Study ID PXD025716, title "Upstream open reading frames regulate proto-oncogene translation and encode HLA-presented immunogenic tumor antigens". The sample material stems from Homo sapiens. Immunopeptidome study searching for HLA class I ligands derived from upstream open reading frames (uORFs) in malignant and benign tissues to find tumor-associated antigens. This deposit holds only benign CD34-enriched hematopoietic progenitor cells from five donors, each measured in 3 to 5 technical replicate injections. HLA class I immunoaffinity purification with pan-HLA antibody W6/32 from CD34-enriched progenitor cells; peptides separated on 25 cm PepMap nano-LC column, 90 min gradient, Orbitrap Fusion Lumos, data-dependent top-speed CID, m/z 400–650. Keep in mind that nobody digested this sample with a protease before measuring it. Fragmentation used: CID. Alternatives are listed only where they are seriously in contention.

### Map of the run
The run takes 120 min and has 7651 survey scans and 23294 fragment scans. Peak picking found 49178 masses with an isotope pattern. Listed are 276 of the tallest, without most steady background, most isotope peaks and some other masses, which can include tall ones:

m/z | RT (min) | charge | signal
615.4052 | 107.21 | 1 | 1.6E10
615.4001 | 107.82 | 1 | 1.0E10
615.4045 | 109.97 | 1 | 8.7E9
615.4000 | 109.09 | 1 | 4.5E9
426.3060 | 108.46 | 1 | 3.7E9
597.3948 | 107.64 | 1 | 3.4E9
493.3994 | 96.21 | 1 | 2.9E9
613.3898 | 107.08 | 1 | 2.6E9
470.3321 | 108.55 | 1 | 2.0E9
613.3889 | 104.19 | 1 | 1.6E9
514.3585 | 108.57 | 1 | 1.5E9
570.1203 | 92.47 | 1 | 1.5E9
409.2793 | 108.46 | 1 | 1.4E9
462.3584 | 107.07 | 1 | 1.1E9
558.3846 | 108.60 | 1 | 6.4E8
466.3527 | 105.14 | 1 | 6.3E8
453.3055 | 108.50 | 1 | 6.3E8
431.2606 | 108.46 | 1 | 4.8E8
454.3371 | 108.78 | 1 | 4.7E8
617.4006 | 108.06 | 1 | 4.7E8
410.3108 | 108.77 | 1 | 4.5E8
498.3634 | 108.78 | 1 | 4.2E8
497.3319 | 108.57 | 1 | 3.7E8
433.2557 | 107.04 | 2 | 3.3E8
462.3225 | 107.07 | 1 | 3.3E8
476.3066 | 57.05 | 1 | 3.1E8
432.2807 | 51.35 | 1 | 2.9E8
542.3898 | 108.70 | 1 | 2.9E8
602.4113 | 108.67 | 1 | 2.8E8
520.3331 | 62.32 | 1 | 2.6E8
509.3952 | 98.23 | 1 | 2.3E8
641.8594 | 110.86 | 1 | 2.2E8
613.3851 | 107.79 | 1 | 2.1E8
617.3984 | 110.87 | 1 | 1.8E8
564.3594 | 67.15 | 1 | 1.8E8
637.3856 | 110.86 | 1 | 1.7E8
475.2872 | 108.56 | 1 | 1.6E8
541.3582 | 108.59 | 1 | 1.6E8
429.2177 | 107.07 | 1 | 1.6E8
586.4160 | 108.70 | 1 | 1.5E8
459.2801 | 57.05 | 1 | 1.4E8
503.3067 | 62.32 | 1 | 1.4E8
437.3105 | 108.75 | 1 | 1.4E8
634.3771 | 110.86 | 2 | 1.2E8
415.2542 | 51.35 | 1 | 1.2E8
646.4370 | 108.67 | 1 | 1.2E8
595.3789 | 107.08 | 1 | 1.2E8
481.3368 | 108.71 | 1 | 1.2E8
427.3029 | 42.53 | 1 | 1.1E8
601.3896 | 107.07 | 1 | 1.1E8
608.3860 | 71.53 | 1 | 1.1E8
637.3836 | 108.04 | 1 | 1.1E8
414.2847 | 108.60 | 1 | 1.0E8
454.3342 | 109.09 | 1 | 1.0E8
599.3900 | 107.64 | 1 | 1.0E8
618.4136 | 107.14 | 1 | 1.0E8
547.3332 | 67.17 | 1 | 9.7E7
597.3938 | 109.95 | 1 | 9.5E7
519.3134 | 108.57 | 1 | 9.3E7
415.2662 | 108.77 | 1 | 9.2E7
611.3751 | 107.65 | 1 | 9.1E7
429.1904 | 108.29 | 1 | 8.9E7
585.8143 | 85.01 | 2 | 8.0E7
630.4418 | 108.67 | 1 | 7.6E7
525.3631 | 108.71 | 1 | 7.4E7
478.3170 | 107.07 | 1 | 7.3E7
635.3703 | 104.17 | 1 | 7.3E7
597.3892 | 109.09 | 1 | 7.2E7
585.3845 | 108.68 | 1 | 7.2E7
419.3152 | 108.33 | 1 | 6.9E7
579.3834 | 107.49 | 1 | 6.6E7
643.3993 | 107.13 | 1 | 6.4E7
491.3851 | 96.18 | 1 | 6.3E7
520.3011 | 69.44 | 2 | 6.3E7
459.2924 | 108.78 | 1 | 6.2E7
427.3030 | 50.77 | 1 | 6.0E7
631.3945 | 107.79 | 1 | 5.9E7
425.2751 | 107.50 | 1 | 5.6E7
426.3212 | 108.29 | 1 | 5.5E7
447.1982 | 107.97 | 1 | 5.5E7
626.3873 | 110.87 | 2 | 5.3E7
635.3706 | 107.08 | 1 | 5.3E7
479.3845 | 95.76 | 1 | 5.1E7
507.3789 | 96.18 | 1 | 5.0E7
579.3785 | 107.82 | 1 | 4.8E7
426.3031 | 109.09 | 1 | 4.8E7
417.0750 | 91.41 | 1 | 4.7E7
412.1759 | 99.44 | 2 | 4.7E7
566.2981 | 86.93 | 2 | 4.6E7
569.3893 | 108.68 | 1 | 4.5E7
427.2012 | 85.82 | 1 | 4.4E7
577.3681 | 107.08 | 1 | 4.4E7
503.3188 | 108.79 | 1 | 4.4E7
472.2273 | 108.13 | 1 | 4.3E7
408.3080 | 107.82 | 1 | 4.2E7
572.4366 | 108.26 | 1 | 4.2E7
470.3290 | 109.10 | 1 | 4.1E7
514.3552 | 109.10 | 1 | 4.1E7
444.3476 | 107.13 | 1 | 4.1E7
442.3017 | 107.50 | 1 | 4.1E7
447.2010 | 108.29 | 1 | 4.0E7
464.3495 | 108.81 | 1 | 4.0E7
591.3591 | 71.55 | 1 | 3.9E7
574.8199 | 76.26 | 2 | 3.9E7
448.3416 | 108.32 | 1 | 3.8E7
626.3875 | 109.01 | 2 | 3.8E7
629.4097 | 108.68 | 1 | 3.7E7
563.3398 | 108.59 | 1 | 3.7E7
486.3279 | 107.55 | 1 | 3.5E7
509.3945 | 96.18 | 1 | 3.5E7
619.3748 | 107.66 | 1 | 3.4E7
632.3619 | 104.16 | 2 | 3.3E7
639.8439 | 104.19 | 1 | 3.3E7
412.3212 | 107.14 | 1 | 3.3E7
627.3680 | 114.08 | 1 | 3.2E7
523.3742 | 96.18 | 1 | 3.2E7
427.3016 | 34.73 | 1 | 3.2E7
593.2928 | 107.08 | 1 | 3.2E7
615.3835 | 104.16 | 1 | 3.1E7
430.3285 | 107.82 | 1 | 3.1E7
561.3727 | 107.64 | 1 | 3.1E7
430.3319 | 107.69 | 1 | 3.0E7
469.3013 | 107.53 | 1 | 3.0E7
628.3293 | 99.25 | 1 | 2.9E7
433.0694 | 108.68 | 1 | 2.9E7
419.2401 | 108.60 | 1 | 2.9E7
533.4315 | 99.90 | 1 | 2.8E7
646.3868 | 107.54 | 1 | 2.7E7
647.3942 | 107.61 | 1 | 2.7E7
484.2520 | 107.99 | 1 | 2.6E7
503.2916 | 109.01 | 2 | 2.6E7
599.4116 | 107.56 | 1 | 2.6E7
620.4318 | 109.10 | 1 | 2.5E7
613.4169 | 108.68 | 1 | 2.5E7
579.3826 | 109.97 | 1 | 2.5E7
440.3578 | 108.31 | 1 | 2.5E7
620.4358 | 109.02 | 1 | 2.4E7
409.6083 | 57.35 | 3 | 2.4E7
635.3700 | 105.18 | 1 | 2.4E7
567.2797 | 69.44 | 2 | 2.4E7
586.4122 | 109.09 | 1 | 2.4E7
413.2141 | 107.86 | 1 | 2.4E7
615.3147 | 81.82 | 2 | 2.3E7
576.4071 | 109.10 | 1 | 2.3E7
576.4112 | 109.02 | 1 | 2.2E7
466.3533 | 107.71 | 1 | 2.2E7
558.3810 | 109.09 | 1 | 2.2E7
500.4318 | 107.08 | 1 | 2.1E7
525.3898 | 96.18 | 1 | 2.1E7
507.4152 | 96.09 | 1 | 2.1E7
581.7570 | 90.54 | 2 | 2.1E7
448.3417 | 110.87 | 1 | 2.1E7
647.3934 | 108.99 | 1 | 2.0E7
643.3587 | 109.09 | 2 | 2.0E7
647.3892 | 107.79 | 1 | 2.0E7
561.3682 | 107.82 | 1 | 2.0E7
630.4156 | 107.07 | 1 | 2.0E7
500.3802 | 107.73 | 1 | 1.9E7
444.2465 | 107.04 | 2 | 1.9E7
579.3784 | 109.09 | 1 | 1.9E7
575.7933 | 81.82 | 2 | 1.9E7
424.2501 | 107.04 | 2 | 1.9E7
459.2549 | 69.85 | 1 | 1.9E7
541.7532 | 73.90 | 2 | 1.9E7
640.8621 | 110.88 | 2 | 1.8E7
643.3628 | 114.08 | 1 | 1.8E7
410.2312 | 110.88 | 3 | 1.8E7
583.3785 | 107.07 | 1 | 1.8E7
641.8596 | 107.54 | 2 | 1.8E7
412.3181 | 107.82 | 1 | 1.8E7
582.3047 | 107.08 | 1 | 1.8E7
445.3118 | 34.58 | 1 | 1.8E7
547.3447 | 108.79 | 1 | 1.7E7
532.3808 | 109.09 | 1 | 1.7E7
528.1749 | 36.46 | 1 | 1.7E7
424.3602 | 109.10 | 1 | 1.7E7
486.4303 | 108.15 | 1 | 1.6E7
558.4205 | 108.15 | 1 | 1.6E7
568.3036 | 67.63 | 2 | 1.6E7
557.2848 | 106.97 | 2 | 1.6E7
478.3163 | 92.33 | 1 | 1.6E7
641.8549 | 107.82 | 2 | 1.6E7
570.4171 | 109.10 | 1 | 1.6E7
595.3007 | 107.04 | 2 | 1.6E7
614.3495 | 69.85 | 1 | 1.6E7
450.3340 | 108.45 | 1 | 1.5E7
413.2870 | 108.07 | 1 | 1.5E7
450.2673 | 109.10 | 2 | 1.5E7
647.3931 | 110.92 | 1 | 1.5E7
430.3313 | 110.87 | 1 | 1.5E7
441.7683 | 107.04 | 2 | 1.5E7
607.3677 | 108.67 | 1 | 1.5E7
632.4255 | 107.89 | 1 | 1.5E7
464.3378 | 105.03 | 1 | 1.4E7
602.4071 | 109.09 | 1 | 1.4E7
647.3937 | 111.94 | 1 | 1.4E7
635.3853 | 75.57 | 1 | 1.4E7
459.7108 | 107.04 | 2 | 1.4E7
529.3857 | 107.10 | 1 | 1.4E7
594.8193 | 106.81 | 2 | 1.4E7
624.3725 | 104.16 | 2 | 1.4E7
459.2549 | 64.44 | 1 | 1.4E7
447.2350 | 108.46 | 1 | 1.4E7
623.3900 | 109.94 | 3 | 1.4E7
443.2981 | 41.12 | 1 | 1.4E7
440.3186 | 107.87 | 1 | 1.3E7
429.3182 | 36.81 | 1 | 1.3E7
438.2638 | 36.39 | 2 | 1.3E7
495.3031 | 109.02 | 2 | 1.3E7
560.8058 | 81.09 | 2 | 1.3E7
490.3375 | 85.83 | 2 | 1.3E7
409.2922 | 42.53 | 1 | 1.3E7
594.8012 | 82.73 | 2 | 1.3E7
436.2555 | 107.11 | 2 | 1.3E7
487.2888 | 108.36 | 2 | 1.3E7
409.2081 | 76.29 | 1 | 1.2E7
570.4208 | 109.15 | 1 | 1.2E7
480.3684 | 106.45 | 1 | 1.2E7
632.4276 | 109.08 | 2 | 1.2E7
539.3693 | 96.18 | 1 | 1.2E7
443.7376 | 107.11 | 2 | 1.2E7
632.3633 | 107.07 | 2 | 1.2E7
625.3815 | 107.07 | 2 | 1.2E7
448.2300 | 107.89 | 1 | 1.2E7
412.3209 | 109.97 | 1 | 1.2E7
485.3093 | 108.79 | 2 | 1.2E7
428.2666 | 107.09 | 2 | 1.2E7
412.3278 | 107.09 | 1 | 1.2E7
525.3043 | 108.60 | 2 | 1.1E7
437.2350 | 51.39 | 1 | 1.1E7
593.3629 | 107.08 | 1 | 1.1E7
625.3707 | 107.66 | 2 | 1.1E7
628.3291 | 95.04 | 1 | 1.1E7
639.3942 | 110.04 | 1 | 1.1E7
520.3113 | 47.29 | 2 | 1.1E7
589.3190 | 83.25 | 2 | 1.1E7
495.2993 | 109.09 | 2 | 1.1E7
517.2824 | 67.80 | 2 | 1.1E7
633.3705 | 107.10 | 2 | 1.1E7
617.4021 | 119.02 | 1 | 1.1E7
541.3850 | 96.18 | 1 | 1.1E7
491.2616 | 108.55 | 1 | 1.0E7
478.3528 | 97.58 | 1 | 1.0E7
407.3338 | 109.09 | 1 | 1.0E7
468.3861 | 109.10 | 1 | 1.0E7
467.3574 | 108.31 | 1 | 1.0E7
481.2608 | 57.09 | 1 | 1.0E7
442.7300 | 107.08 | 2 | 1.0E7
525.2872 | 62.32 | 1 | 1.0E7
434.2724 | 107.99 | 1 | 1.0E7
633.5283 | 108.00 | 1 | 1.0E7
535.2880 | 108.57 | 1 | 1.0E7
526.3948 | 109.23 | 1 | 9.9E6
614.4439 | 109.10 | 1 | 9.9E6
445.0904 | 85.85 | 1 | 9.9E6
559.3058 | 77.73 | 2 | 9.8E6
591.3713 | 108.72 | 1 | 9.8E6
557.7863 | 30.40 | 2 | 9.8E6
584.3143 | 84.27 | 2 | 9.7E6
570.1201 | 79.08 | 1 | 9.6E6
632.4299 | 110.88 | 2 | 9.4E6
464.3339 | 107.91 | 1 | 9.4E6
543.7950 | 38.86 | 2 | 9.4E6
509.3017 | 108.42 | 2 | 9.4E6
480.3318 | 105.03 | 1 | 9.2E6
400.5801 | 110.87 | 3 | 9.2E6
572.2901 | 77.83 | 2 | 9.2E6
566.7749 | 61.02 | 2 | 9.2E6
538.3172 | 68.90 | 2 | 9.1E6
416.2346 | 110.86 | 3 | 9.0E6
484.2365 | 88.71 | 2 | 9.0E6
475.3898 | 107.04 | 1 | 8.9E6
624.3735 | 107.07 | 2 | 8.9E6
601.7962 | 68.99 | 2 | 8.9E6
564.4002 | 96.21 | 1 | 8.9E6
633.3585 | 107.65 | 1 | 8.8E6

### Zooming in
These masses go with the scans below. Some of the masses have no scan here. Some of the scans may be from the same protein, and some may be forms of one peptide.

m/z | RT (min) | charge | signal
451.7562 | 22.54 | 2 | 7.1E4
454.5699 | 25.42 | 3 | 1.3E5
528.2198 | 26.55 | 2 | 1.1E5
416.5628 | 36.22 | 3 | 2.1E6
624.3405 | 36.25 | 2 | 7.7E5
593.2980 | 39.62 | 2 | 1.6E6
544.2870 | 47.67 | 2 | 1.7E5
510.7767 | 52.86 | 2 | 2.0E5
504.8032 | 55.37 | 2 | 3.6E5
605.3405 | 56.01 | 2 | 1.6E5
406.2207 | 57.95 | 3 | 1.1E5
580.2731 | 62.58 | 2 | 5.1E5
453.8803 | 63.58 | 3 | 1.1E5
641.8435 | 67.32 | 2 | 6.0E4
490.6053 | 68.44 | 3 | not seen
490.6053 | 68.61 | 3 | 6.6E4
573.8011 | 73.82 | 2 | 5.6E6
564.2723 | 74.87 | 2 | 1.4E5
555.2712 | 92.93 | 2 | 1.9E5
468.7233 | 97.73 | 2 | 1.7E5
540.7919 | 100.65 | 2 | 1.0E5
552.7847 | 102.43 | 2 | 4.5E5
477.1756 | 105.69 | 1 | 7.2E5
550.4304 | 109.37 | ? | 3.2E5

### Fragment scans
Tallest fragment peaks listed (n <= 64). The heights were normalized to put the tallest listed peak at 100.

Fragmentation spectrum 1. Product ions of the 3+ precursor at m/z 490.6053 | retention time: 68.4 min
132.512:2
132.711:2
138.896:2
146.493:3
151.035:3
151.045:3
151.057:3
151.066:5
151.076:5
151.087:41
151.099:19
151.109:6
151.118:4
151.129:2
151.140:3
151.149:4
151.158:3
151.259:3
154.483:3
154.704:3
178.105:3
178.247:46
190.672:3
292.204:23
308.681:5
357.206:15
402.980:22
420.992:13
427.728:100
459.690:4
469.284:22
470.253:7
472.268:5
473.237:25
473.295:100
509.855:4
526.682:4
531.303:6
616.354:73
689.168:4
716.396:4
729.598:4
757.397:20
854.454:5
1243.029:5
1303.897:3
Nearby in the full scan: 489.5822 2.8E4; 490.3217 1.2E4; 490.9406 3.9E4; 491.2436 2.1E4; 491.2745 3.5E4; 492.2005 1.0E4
Match: RALQFPPEGWLR
Confidence: 0.90
Next best: -
Marked peaks: 308.681: b5 2+, 357.206: b6 2+, 427.728: y7 2+, 469.284: b4, 470.253: b8 2+, 531.303: y4, 616.354: b5, 757.397: y6, 854.454: y7

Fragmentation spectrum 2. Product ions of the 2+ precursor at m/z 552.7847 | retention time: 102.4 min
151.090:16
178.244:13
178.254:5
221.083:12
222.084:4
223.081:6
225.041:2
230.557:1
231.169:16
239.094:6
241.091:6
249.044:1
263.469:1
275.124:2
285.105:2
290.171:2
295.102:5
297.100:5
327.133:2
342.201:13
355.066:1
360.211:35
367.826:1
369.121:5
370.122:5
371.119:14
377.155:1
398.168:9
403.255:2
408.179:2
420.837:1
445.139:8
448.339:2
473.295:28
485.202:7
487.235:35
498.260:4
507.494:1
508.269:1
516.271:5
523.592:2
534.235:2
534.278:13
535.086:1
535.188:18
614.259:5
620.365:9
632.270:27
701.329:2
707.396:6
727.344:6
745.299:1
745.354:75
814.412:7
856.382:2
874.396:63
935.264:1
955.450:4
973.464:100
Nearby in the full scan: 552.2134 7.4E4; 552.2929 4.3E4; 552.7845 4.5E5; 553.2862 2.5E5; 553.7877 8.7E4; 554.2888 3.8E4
Match: YYASFLEVL
Confidence: 0.99
Next best: -
Marked peaks: 231.169: y2, 327.133: b2, 342.201: y3-H2O, 360.211: y3, 398.168: b3, 473.295: y4, 485.202: b4, 614.259: b5-H2O, 620.365: y5, 632.270: b5, 707.396: y6, 727.344: b6-H2O, 745.354: b6, 856.382: b7-H2O, 874.396: b7, 955.450: b8-H2O, 973.464: b8
Probably co-isolated: YYLNFISAI/2 at m/z 552.29, with 290.171: y3, 403.255: y4, 701.329: b5, 814.412: b6

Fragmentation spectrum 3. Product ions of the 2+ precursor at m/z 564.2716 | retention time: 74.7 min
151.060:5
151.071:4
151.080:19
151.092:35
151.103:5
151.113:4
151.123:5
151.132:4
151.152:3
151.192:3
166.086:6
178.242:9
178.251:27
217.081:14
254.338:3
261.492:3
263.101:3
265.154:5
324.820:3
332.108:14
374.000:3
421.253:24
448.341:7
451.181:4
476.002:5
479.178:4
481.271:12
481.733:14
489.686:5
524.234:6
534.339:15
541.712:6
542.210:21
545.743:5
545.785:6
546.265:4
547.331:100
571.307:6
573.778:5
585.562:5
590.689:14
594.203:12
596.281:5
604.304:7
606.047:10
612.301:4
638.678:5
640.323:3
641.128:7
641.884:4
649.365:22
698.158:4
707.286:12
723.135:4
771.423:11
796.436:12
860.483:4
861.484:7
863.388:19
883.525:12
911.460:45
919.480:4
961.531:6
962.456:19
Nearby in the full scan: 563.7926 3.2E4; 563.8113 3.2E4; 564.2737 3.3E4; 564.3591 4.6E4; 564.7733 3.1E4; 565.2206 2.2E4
Match: SEDFDIRVF
Confidence: 0.99
Next best: -
Marked peaks: 166.086: y1, 217.081: b2, 265.154: y2, 332.108: b3, 421.253: y3, 451.181: a4, 479.178: b4, 481.733: b8 2+, 534.339: y4, 594.203: b5, 649.365: y5, 707.286: b6, 796.436: y6, 863.388: b7, 911.460: y7, 962.456: b8

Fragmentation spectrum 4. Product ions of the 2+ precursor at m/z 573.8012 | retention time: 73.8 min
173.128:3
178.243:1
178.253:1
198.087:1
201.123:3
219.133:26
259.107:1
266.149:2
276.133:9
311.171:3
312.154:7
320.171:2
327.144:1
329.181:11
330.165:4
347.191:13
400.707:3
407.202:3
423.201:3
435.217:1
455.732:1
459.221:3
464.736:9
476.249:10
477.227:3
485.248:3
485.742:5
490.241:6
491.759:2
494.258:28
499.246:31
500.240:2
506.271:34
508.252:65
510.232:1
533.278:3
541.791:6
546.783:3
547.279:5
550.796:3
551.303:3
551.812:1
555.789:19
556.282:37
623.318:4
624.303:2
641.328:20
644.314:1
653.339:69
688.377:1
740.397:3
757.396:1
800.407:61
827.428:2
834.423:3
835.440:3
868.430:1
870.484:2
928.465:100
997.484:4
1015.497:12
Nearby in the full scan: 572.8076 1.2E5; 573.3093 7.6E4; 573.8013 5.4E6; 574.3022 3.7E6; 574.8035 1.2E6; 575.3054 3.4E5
Match: RYSVFFQSL
Confidence: 0.99
Next best: -
Marked peaks: 201.123: y2-H2O, 219.133: y2, 276.133: int(FQ), 320.171: b2, 329.181: y3-H2O, 330.165: y3-NH3, 347.191: y3, 400.707: b6 2+, 407.202: b3, 423.201: int(FFQ), 455.732: b7-H2O 2+, 464.736: b7 2+, 476.249: y4-H2O, 494.258: y4, 499.246: b8-H2O 2+, 506.271: b4, 508.252: b8 2+, 510.232: int(FFQS), 623.318: y5-H2O, 624.303: y5-NH3, 641.328: y5, 653.339: b5, 740.397: y6, 800.407: b6, 827.428: y7, 928.465: b7, 997.484: b8-H2O, 1015.497: b8

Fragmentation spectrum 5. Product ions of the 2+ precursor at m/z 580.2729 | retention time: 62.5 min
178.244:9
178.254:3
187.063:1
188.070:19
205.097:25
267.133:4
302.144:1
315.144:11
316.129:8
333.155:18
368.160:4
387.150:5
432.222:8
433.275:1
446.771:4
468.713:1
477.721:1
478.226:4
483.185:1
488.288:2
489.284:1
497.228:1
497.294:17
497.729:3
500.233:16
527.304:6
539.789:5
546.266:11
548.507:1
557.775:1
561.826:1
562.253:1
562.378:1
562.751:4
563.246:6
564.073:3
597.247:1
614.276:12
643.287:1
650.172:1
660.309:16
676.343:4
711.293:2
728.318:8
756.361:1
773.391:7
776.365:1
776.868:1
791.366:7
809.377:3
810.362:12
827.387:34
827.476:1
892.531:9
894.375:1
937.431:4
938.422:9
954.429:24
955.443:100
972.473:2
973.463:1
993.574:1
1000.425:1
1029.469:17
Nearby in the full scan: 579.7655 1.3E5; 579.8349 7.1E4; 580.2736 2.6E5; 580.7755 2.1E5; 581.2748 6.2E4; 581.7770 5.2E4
Match: AEGEINNVQW
Confidence: 0.99
Next best: -
Marked peaks: 205.097: y1, 315.144: y2-H2O, 316.129: y2-NH3, 333.155: y2, 387.150: b4, 432.222: y3, 500.233: b5, 546.266: y4, 597.247: b6-NH3, 614.276: b6, 643.287: y5-NH3, 660.309: y5, 711.293: b7-NH3, 728.318: b7, 756.361: y6-NH3, 773.391: y6, 809.377: b8-H2O, 810.362: b8-NH3, 827.387: b8, 937.431: b9-H2O, 938.422: b9-NH3, 955.443: b9
Probably co-isolated: REFGSVDYW/2 at m/z 579.76, with 368.160: y2, 483.185: y3, 676.343: b6, 791.366: b7, 954.429: b8

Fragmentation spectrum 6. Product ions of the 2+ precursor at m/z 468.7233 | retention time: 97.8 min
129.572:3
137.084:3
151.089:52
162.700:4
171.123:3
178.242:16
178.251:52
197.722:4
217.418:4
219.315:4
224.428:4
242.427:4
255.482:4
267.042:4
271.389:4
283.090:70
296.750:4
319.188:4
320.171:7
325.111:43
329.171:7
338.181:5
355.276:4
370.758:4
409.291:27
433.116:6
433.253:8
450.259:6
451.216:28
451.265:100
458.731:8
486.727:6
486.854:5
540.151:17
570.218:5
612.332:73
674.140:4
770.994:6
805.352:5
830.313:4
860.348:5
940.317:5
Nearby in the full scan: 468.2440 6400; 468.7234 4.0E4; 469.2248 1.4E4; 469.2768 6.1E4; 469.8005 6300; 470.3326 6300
Match: none found

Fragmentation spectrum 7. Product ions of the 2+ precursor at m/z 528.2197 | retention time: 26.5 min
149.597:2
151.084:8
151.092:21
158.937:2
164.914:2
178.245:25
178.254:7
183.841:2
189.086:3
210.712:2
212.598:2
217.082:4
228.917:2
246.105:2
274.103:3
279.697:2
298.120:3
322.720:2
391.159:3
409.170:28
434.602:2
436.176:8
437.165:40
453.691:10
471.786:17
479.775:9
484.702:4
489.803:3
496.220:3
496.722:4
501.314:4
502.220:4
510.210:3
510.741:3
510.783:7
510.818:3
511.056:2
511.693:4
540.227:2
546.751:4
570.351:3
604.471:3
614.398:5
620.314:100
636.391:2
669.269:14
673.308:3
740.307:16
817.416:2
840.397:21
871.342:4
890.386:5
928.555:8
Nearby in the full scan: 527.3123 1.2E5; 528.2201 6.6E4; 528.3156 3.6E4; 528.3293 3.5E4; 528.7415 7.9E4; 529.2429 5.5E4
Match: SPMAERSM(ox)M
Confidence: 0.50
Next best: SPMAERSMM(ox) (0.40)
These differ only in where the modification sits.
Marked peaks, assuming the first: 298.120: b3-H2O, 436.176: y7 2+, 453.691: b8 2+, 484.702: y8 2+, 496.220: precursor-CH4SO 2+, 540.227: y4, 669.269: y5, 740.307: y6, 871.342: y7

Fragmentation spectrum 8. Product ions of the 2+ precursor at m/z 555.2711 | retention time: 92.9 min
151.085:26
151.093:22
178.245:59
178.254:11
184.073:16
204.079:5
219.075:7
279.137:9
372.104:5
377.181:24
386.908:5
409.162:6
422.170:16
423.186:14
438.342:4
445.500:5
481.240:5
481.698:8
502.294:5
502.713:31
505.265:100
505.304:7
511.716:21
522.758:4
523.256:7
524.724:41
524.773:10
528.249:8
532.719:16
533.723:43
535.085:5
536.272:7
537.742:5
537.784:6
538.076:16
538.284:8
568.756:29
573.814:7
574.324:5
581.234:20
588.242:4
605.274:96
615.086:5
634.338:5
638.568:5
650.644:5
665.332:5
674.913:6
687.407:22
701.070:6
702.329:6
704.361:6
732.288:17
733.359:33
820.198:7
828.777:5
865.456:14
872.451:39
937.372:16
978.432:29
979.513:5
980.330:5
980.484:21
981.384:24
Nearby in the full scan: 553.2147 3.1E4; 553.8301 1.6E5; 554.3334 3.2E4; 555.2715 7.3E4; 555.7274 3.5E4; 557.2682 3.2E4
Match: VYNPMPFEL
Confidence: 0.98
Next best: -
Marked peaks: 377.181: b3, 505.265: y4, 588.242: b5-NH3, 605.274: b5, 702.329: b6, 733.359: y6, 978.432: b8
Probably co-isolated: LYPSIIQEF/2 at m/z 555.30, with 423.186: y3, 536.272: y4, 574.324: b5, 687.407: b6

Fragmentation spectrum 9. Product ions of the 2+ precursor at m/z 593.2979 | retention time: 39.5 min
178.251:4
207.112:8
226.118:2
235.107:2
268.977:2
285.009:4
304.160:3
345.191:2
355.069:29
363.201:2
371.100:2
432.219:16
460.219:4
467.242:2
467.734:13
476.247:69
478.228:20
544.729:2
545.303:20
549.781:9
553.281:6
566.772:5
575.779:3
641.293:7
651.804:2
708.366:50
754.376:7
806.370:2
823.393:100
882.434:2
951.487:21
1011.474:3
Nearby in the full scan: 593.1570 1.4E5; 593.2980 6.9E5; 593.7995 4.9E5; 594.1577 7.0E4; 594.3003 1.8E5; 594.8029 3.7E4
Match: SFKDYIQER
Confidence: 0.99
Next best: -
Marked peaks: 207.112: a2, 235.107: b2, 304.160: y2, 345.191: b3-H2O, 363.201: b3, 432.219: y3, 460.219: b4-H2O, 467.242: y7-H2O 2+, 467.734: y7-NH3 2+, 476.247: y7 2+, 478.228: b4, 545.303: y4, 549.781: y8 2+, 641.293: b5, 708.366: y5, 754.376: b6, 806.370: y6-NH3, 823.393: y6, 882.434: b7, 951.487: y7, 1011.474: b8

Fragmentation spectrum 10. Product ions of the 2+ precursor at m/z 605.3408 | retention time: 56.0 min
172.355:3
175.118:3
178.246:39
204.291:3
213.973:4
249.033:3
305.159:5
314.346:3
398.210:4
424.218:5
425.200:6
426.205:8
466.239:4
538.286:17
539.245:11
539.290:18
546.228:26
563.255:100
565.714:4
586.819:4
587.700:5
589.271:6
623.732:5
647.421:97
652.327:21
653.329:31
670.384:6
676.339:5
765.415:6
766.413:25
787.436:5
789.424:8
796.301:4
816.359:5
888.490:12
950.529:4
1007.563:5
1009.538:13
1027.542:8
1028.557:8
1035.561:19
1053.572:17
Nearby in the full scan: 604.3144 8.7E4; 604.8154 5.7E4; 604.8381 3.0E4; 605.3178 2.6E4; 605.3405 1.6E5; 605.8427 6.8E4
Match: RYQDILVFR
Confidence: 0.99
Next best: -
Marked peaks: 175.118: y1, 305.159: y2-NH3, 546.228: b4-NH3, 563.255: b4, 647.421: y5, 676.339: b5, 789.424: b6, 888.490: b7, 1007.563: a8, 1035.561: b8, 1053.572: y8
Probably co-isolated: EEALILDNKY/2 at m/z 604.31, with 424.218: y3, 539.245: y4, 652.327: y5, 765.415: y6

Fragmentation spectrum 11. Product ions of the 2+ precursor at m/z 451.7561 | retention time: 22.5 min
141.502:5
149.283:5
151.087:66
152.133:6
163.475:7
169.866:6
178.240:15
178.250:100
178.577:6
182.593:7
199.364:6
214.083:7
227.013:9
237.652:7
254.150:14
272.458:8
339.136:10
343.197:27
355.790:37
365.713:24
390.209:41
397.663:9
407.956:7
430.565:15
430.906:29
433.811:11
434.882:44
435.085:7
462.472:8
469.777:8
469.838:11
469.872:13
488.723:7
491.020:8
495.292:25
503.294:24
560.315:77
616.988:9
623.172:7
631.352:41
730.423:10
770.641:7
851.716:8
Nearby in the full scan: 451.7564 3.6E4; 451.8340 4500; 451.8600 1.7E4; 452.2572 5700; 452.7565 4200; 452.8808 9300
Match: ATVAGISQR
Confidence: 0.99
Next best: -
Marked peaks: 254.150: b3-H2O, 343.197: b4, 365.713: y7 2+, 390.209: y3, 495.292: b6-H2O, 503.294: y4, 560.315: y5, 631.352: y6, 730.423: y7

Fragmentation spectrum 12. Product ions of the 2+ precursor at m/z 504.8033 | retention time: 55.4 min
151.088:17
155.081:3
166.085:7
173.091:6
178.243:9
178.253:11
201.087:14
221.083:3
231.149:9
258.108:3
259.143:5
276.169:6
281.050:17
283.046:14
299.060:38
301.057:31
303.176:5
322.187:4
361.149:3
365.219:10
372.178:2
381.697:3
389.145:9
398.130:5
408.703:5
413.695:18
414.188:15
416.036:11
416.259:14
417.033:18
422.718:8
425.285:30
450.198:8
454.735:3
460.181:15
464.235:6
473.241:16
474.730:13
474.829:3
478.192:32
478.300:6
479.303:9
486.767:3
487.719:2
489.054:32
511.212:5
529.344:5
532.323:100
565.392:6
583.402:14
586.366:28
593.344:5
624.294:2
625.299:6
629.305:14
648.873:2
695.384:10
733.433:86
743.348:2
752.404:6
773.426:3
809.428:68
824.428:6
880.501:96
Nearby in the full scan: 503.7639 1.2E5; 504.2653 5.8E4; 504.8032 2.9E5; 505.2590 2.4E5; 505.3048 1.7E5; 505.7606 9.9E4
Match: KFFGLLAGR
Confidence: 0.99
Next best: -
Marked peaks: 259.143: b2-NH3, 276.169: b2, 303.176: y3, 416.259: y4, 529.344: y5, 586.366: y6, 593.344: b5, 733.433: y7, 880.501: y8
Probably co-isolated: AEGGYPLRF/2 at m/z 505.26, with 166.085: y1, 201.087: b2, 258.108: b3, 322.187: y2, 478.192: b5, 532.323: y4, 695.384: y5, 752.404: y6, 809.428: y7

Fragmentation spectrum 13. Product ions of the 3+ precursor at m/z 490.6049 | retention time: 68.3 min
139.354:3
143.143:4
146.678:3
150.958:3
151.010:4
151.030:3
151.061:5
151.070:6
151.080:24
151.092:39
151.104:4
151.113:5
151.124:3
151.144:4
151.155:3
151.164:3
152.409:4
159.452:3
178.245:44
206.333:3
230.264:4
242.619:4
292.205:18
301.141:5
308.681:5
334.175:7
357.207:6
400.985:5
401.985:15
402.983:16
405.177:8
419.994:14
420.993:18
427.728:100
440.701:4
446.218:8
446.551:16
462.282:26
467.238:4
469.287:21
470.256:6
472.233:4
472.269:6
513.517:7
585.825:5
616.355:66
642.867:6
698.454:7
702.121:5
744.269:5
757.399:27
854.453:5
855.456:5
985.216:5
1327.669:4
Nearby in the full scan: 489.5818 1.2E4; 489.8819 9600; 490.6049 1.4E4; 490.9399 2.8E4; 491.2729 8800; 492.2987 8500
The same precursor as scan 1 and at about the same time. Recurring here: that scan's b4, b5, b5 2+, b6 2+, b8 2+, y6, y7 and y7 2+.
Match: RALQFPPEGWLR
Confidence: 0.90
Next best: -
Marked peaks: 308.681: b5 2+, 357.207: b6 2+, 427.728: y7 2+, 469.287: b4, 470.256: b8 2+, 616.355: b5, 757.399: y6, 854.453: y7, 855.456: y7 iso1

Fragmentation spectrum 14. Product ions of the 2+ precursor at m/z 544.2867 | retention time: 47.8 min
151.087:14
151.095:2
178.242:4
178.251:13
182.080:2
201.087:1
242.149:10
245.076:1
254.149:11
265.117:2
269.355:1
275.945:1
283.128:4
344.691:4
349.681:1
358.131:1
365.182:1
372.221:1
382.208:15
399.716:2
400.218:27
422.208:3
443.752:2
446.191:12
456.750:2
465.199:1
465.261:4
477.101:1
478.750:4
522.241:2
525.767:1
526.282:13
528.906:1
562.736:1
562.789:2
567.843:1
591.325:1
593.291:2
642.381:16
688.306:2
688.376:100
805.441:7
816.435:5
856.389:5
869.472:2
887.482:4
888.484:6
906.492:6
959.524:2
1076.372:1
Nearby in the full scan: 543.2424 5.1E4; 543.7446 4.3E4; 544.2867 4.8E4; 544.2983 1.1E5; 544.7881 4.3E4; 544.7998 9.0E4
Match: AESKLIYTY
Confidence: 0.99
Next best: -
Marked peaks: 182.080: y1, 201.087: b2, 265.117: y2-H2O, 283.128: y2, 446.191: y3, 642.381: b6, 805.441: b7, 869.472: y7-H2O, 887.482: y7, 888.484: b8-H2O, 906.492: b8

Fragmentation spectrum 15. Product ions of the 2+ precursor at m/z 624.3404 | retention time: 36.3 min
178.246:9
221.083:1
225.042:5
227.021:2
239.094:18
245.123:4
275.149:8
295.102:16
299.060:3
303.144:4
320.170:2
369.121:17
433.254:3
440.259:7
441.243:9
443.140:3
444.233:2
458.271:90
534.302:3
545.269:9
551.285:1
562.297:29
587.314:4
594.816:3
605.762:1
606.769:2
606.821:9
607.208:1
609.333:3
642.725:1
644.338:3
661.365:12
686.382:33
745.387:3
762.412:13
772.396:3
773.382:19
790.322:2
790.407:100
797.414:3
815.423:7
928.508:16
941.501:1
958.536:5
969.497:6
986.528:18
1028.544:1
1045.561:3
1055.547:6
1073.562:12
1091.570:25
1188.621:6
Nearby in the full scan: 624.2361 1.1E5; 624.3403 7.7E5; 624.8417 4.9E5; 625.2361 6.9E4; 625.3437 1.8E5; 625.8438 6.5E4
Match: RYLEVEPVSR
Confidence: 0.99
Next best: -
Marked peaks: 245.123: y2-NH3, 303.144: b2-NH3, 320.170: b2, 433.254: b3, 440.259: y4-H2O, 441.243: y4-NH3, 444.233: b7 2+, 458.271: y4, 534.302: a4, 545.269: b4-NH3, 562.297: b4, 587.314: y5, 644.338: b5-NH3, 661.365: b5, 686.382: y6, 762.412: a6, 772.396: b6-H2O, 773.382: b6-NH3, 790.407: b6, 797.414: y7-H2O, 815.423: y7, 928.508: y8, 958.536: a8, 969.497: b8-NH3, 986.528: b8, 1045.561: a9, 1055.547: b9-H2O, 1073.562: b9, 1091.570: y9

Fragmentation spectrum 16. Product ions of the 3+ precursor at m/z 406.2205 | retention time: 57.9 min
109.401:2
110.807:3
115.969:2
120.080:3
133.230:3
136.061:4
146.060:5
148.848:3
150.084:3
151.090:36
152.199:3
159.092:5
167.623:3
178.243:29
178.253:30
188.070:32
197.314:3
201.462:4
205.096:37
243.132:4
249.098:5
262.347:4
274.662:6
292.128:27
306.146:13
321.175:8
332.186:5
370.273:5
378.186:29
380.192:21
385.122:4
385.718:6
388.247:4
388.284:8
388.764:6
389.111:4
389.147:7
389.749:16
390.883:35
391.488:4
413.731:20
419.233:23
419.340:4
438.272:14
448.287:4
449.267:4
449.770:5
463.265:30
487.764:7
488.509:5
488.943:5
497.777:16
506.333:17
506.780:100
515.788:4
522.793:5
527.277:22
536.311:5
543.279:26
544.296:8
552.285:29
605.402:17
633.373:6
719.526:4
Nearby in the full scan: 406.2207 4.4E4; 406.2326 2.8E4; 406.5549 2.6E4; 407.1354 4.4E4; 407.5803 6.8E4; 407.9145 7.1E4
Match: LEHPVLHVSW
Confidence: 0.99
Next best: -
Marked peaks: 159.092: imm. W, 205.096: y1, 243.132: b2, 292.128: y2, 321.175: y5 2+, 380.192: b3, 413.731: b7 2+, 419.233: y7 2+, 463.265: b8 2+, 487.764: y8 2+, 497.777: b9-H2O 2+, 506.780: b9 2+, 543.279: y9-H2O 2+, 552.285: y9 2+, 633.373: int(PVLHVS)

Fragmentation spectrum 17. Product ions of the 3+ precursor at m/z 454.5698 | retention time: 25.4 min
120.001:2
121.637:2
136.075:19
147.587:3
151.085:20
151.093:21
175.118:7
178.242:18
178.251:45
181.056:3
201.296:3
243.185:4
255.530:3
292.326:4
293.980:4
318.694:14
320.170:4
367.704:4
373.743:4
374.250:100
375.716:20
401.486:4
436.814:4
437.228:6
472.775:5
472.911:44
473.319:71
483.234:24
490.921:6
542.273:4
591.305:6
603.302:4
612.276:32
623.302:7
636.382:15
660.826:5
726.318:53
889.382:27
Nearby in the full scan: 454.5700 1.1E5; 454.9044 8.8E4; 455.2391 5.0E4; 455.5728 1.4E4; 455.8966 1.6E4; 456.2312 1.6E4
Match: RYYENYVAKR
Confidence: 0.99
Next best: -
Marked peaks: 136.075: imm. Y, 175.118: y1, 318.694: y5 2+, 320.170: b2, 374.250: y3, 375.716: y6 2+, 473.319: y4, 483.234: b3, 603.302: y9 2+, 612.276: b4, 636.382: y5, 726.318: b5, 889.382: b6

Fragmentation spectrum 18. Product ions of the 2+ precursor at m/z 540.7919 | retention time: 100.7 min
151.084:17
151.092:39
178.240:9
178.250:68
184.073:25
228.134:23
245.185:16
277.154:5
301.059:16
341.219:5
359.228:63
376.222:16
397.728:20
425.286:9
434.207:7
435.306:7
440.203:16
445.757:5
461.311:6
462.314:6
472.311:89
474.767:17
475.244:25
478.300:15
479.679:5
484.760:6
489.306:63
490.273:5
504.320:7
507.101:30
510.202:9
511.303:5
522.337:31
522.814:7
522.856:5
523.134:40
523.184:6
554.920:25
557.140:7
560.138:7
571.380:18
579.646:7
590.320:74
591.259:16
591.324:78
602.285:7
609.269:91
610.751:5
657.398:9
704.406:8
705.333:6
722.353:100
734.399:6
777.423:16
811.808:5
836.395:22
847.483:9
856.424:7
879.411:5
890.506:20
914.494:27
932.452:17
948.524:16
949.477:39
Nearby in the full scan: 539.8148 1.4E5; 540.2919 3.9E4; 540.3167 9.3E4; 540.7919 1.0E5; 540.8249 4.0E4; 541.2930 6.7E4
Match: TYNMVLNLL
Confidence: 0.99
Next best: -
Marked peaks: 245.185: y2, 341.219: y3-H2O, 359.228: y3, 472.311: y4, 510.202: b4, 571.380: y5, 591.259: b5-H2O, 609.269: b5, 722.353: b6, 836.395: b7, 932.452: b8-NH3, 949.477: b8

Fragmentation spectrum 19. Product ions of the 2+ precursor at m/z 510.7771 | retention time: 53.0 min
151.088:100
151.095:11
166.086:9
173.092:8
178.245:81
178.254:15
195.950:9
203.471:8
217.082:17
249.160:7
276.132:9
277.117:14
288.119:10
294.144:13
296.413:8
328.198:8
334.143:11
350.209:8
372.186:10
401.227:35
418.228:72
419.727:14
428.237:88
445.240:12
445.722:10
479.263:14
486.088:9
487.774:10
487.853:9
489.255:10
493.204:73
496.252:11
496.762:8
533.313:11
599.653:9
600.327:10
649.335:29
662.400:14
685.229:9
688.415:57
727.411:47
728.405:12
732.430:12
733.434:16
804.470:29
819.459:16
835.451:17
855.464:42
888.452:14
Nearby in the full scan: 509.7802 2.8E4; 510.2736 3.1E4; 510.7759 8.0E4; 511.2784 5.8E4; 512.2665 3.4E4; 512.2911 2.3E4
Match: SEAARVLQF
Confidence: 0.99
Next best: -
Marked peaks: 166.086: y1, 217.082: b2, 276.132: y2-H2O, 277.117: y2-NH3, 288.119: b3, 294.144: y2, 419.727: b8-NH3 2+, 428.237: b8 2+, 662.400: y5, 727.411: b7, 733.434: y6, 804.470: y7, 855.464: b8

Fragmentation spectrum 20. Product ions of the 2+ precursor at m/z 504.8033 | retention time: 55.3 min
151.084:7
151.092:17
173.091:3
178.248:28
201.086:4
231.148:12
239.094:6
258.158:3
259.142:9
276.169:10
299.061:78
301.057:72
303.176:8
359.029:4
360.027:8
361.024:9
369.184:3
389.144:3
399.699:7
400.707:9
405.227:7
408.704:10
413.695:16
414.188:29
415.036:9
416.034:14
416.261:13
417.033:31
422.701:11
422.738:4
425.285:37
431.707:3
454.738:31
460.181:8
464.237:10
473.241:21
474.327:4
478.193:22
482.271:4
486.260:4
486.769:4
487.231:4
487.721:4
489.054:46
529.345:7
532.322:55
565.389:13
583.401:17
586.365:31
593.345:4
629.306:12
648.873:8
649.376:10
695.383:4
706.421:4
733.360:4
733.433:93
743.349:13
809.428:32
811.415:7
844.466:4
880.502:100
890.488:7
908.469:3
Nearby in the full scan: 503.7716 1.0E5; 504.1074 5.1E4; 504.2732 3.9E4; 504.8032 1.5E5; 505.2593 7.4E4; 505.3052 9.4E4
Same precursor as scan 12 and at about the same time. Shared peaks include scan 12's b2, b5, y3, y4, y5, y6, y7 and y8.
Match: KFFGLLAGR
Confidence: 0.99
Next best: -
Marked peaks: 258.158: b2-H2O, 259.142: b2-NH3, 276.169: b2, 303.176: y3, 405.227: b3-H2O, 416.261: y4, 529.345: y5, 586.365: y6, 593.345: b5, 706.421: b6, 733.433: y7, 880.502: y8
Probably co-isolated: AEGGYPLRF/2 at m/z 505.26, with 201.086: b2, 478.193: b5, 532.322: y4, 695.383: y5, 809.428: y7

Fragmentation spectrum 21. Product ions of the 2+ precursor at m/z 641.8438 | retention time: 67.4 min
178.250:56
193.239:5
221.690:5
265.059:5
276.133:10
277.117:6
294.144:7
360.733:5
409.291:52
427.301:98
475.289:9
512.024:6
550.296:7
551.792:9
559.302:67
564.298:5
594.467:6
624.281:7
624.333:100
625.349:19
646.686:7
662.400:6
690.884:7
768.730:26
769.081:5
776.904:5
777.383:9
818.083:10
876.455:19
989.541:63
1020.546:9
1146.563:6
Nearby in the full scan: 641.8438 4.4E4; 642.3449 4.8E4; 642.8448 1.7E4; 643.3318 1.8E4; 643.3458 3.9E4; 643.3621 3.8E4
Compared with scan 19, the neutral mass is about 262.13 Da heavier. The peaks in common include that scan's y2 and y5. Moved by the same mass, divided by the ion's charge: that scan's b7 to 989.541 (b9 here), b8 2+ to 559.302 (b10 2+ here).
Match: VYSEAARVLQF
Confidence: 0.99
Next best: -
Marked peaks: 276.133: y2-H2O, 277.117: y2-NH3, 294.144: y2, 550.296: b10-H2O 2+, 559.302: b10 2+, 662.400: y5, 777.383: b7, 876.455: b8, 989.541: b9, 1020.546: y9

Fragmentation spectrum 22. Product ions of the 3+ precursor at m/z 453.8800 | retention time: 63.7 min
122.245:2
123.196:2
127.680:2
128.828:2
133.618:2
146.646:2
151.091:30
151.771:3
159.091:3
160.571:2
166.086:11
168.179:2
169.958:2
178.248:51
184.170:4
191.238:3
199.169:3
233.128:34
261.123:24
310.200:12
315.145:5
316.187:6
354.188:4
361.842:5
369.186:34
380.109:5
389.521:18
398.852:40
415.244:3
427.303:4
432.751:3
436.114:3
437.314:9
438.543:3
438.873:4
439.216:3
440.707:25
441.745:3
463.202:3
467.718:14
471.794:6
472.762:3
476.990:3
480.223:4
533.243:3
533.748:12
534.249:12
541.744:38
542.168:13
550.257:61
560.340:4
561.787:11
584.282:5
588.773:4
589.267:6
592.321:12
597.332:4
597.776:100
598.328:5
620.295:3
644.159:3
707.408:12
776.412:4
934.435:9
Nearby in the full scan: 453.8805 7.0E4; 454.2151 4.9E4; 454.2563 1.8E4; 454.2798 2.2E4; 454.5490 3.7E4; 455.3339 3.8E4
Match: PYPFTHHWQF
Confidence: 0.90
Next best: -
Marked peaks: 159.091: imm. W, 166.086: y1, 233.128: a2, 261.123: b2, 315.145: int(WQ), 440.707: b7 2+, 480.223: y3, 533.748: b8 2+, 534.249: b8 2+ iso1, 541.744: y8-NH3 2+, 550.257: y8 2+, 588.773: b9-H2O 2+, 589.267: b9-NH3 2+, 597.776: b9 2+, 620.295: int(PFTHH)

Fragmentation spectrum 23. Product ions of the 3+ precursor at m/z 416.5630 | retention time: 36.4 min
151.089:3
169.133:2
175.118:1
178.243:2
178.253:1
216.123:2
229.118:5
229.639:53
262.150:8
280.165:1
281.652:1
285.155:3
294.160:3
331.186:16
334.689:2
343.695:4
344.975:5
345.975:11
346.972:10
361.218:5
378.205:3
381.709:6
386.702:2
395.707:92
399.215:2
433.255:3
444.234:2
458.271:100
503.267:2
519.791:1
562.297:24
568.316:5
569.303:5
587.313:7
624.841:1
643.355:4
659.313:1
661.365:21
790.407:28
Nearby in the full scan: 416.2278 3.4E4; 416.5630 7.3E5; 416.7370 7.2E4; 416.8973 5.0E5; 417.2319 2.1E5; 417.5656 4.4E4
Same neutral mass as scan 15, at another charge and at about the same time. Recurring here: scan 15's b3, b4, b5, b6, b7 2+, y4 and y5.
Match: RYLEVEPVSR
Confidence: 0.99
Next best: -
Marked peaks: 175.118: y1, 229.118: int(EV), 229.639: y4 2+, 262.150: y2, 281.652: b4 2+, 285.155: y5-H2O 2+, 294.160: y5 2+, 331.186: b5 2+, 334.689: y6-H2O 2+, 343.695: y6 2+, 361.218: y3, 386.702: b6-H2O 2+, 395.707: b6 2+, 399.215: y7-H2O 2+, 433.255: b3, 444.234: b7 2+, 458.271: y4, 562.297: b4, 569.303: y5-H2O, 587.313: y5, 643.355: b5-H2O, 661.365: b5, 790.407: b6

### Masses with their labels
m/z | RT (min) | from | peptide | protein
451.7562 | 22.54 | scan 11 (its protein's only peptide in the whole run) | ATVAGISQR | TGFBRAP1 (rests on one peptide)
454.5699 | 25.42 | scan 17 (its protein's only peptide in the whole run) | RYYENYVAKR | RNF41 (rests on one peptide)
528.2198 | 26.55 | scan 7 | SPMAERSM(ox)M (site uncertain) | SON
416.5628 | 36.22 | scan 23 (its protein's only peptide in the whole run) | RYLEVEPVSR | ERG28 (rests on one peptide)
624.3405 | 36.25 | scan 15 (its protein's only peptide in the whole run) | RYLEVEPVSR | ERG28 (rests on one peptide)
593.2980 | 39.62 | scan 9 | SFKDYIQER | ETS2
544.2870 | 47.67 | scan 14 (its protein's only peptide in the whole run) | AESKLIYTY | MYO5C (rests on one peptide)
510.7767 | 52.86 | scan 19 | SEAARVLQF | GALK2
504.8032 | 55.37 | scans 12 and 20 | KFFGLLAGR | CWC22
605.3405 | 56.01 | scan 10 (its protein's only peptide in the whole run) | RYQDILVFR | SRM (rests on one peptide)
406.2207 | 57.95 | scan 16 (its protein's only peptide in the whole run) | LEHPVLHVSW | SUMF2 (rests on one peptide)
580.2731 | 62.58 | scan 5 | AEGEINNVQW | DCAF7
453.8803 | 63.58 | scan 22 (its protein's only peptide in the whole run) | PYPFTHHWQF | UTP14A (rests on one peptide)
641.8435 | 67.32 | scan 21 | VYSEAARVLQF | GALK2
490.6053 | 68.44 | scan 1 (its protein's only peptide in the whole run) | RALQFPPEGWLR | PGAM5 (rests on one peptide)
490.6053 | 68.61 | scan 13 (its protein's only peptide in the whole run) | RALQFPPEGWLR | PGAM5 (rests on one peptide)
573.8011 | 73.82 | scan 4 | RYSVFFQSL | PSMD6
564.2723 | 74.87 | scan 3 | SEDFDIRVF | BBS2
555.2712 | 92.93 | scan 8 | VYNPMPFEL | TRAPPC9
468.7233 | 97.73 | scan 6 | not assigned | -
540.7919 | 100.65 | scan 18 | TYNMVLNLL | MTREX
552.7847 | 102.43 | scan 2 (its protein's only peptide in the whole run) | YYASFLEVL | EIF3J (rests on one peptide)
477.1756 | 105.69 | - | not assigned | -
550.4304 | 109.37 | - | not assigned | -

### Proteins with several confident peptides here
- Scans 19 and 21: 2 peptides of N-acetylgalactosamine kinase (GALK2, Q01415). These scans cover residues 335-345 of its 458 residues.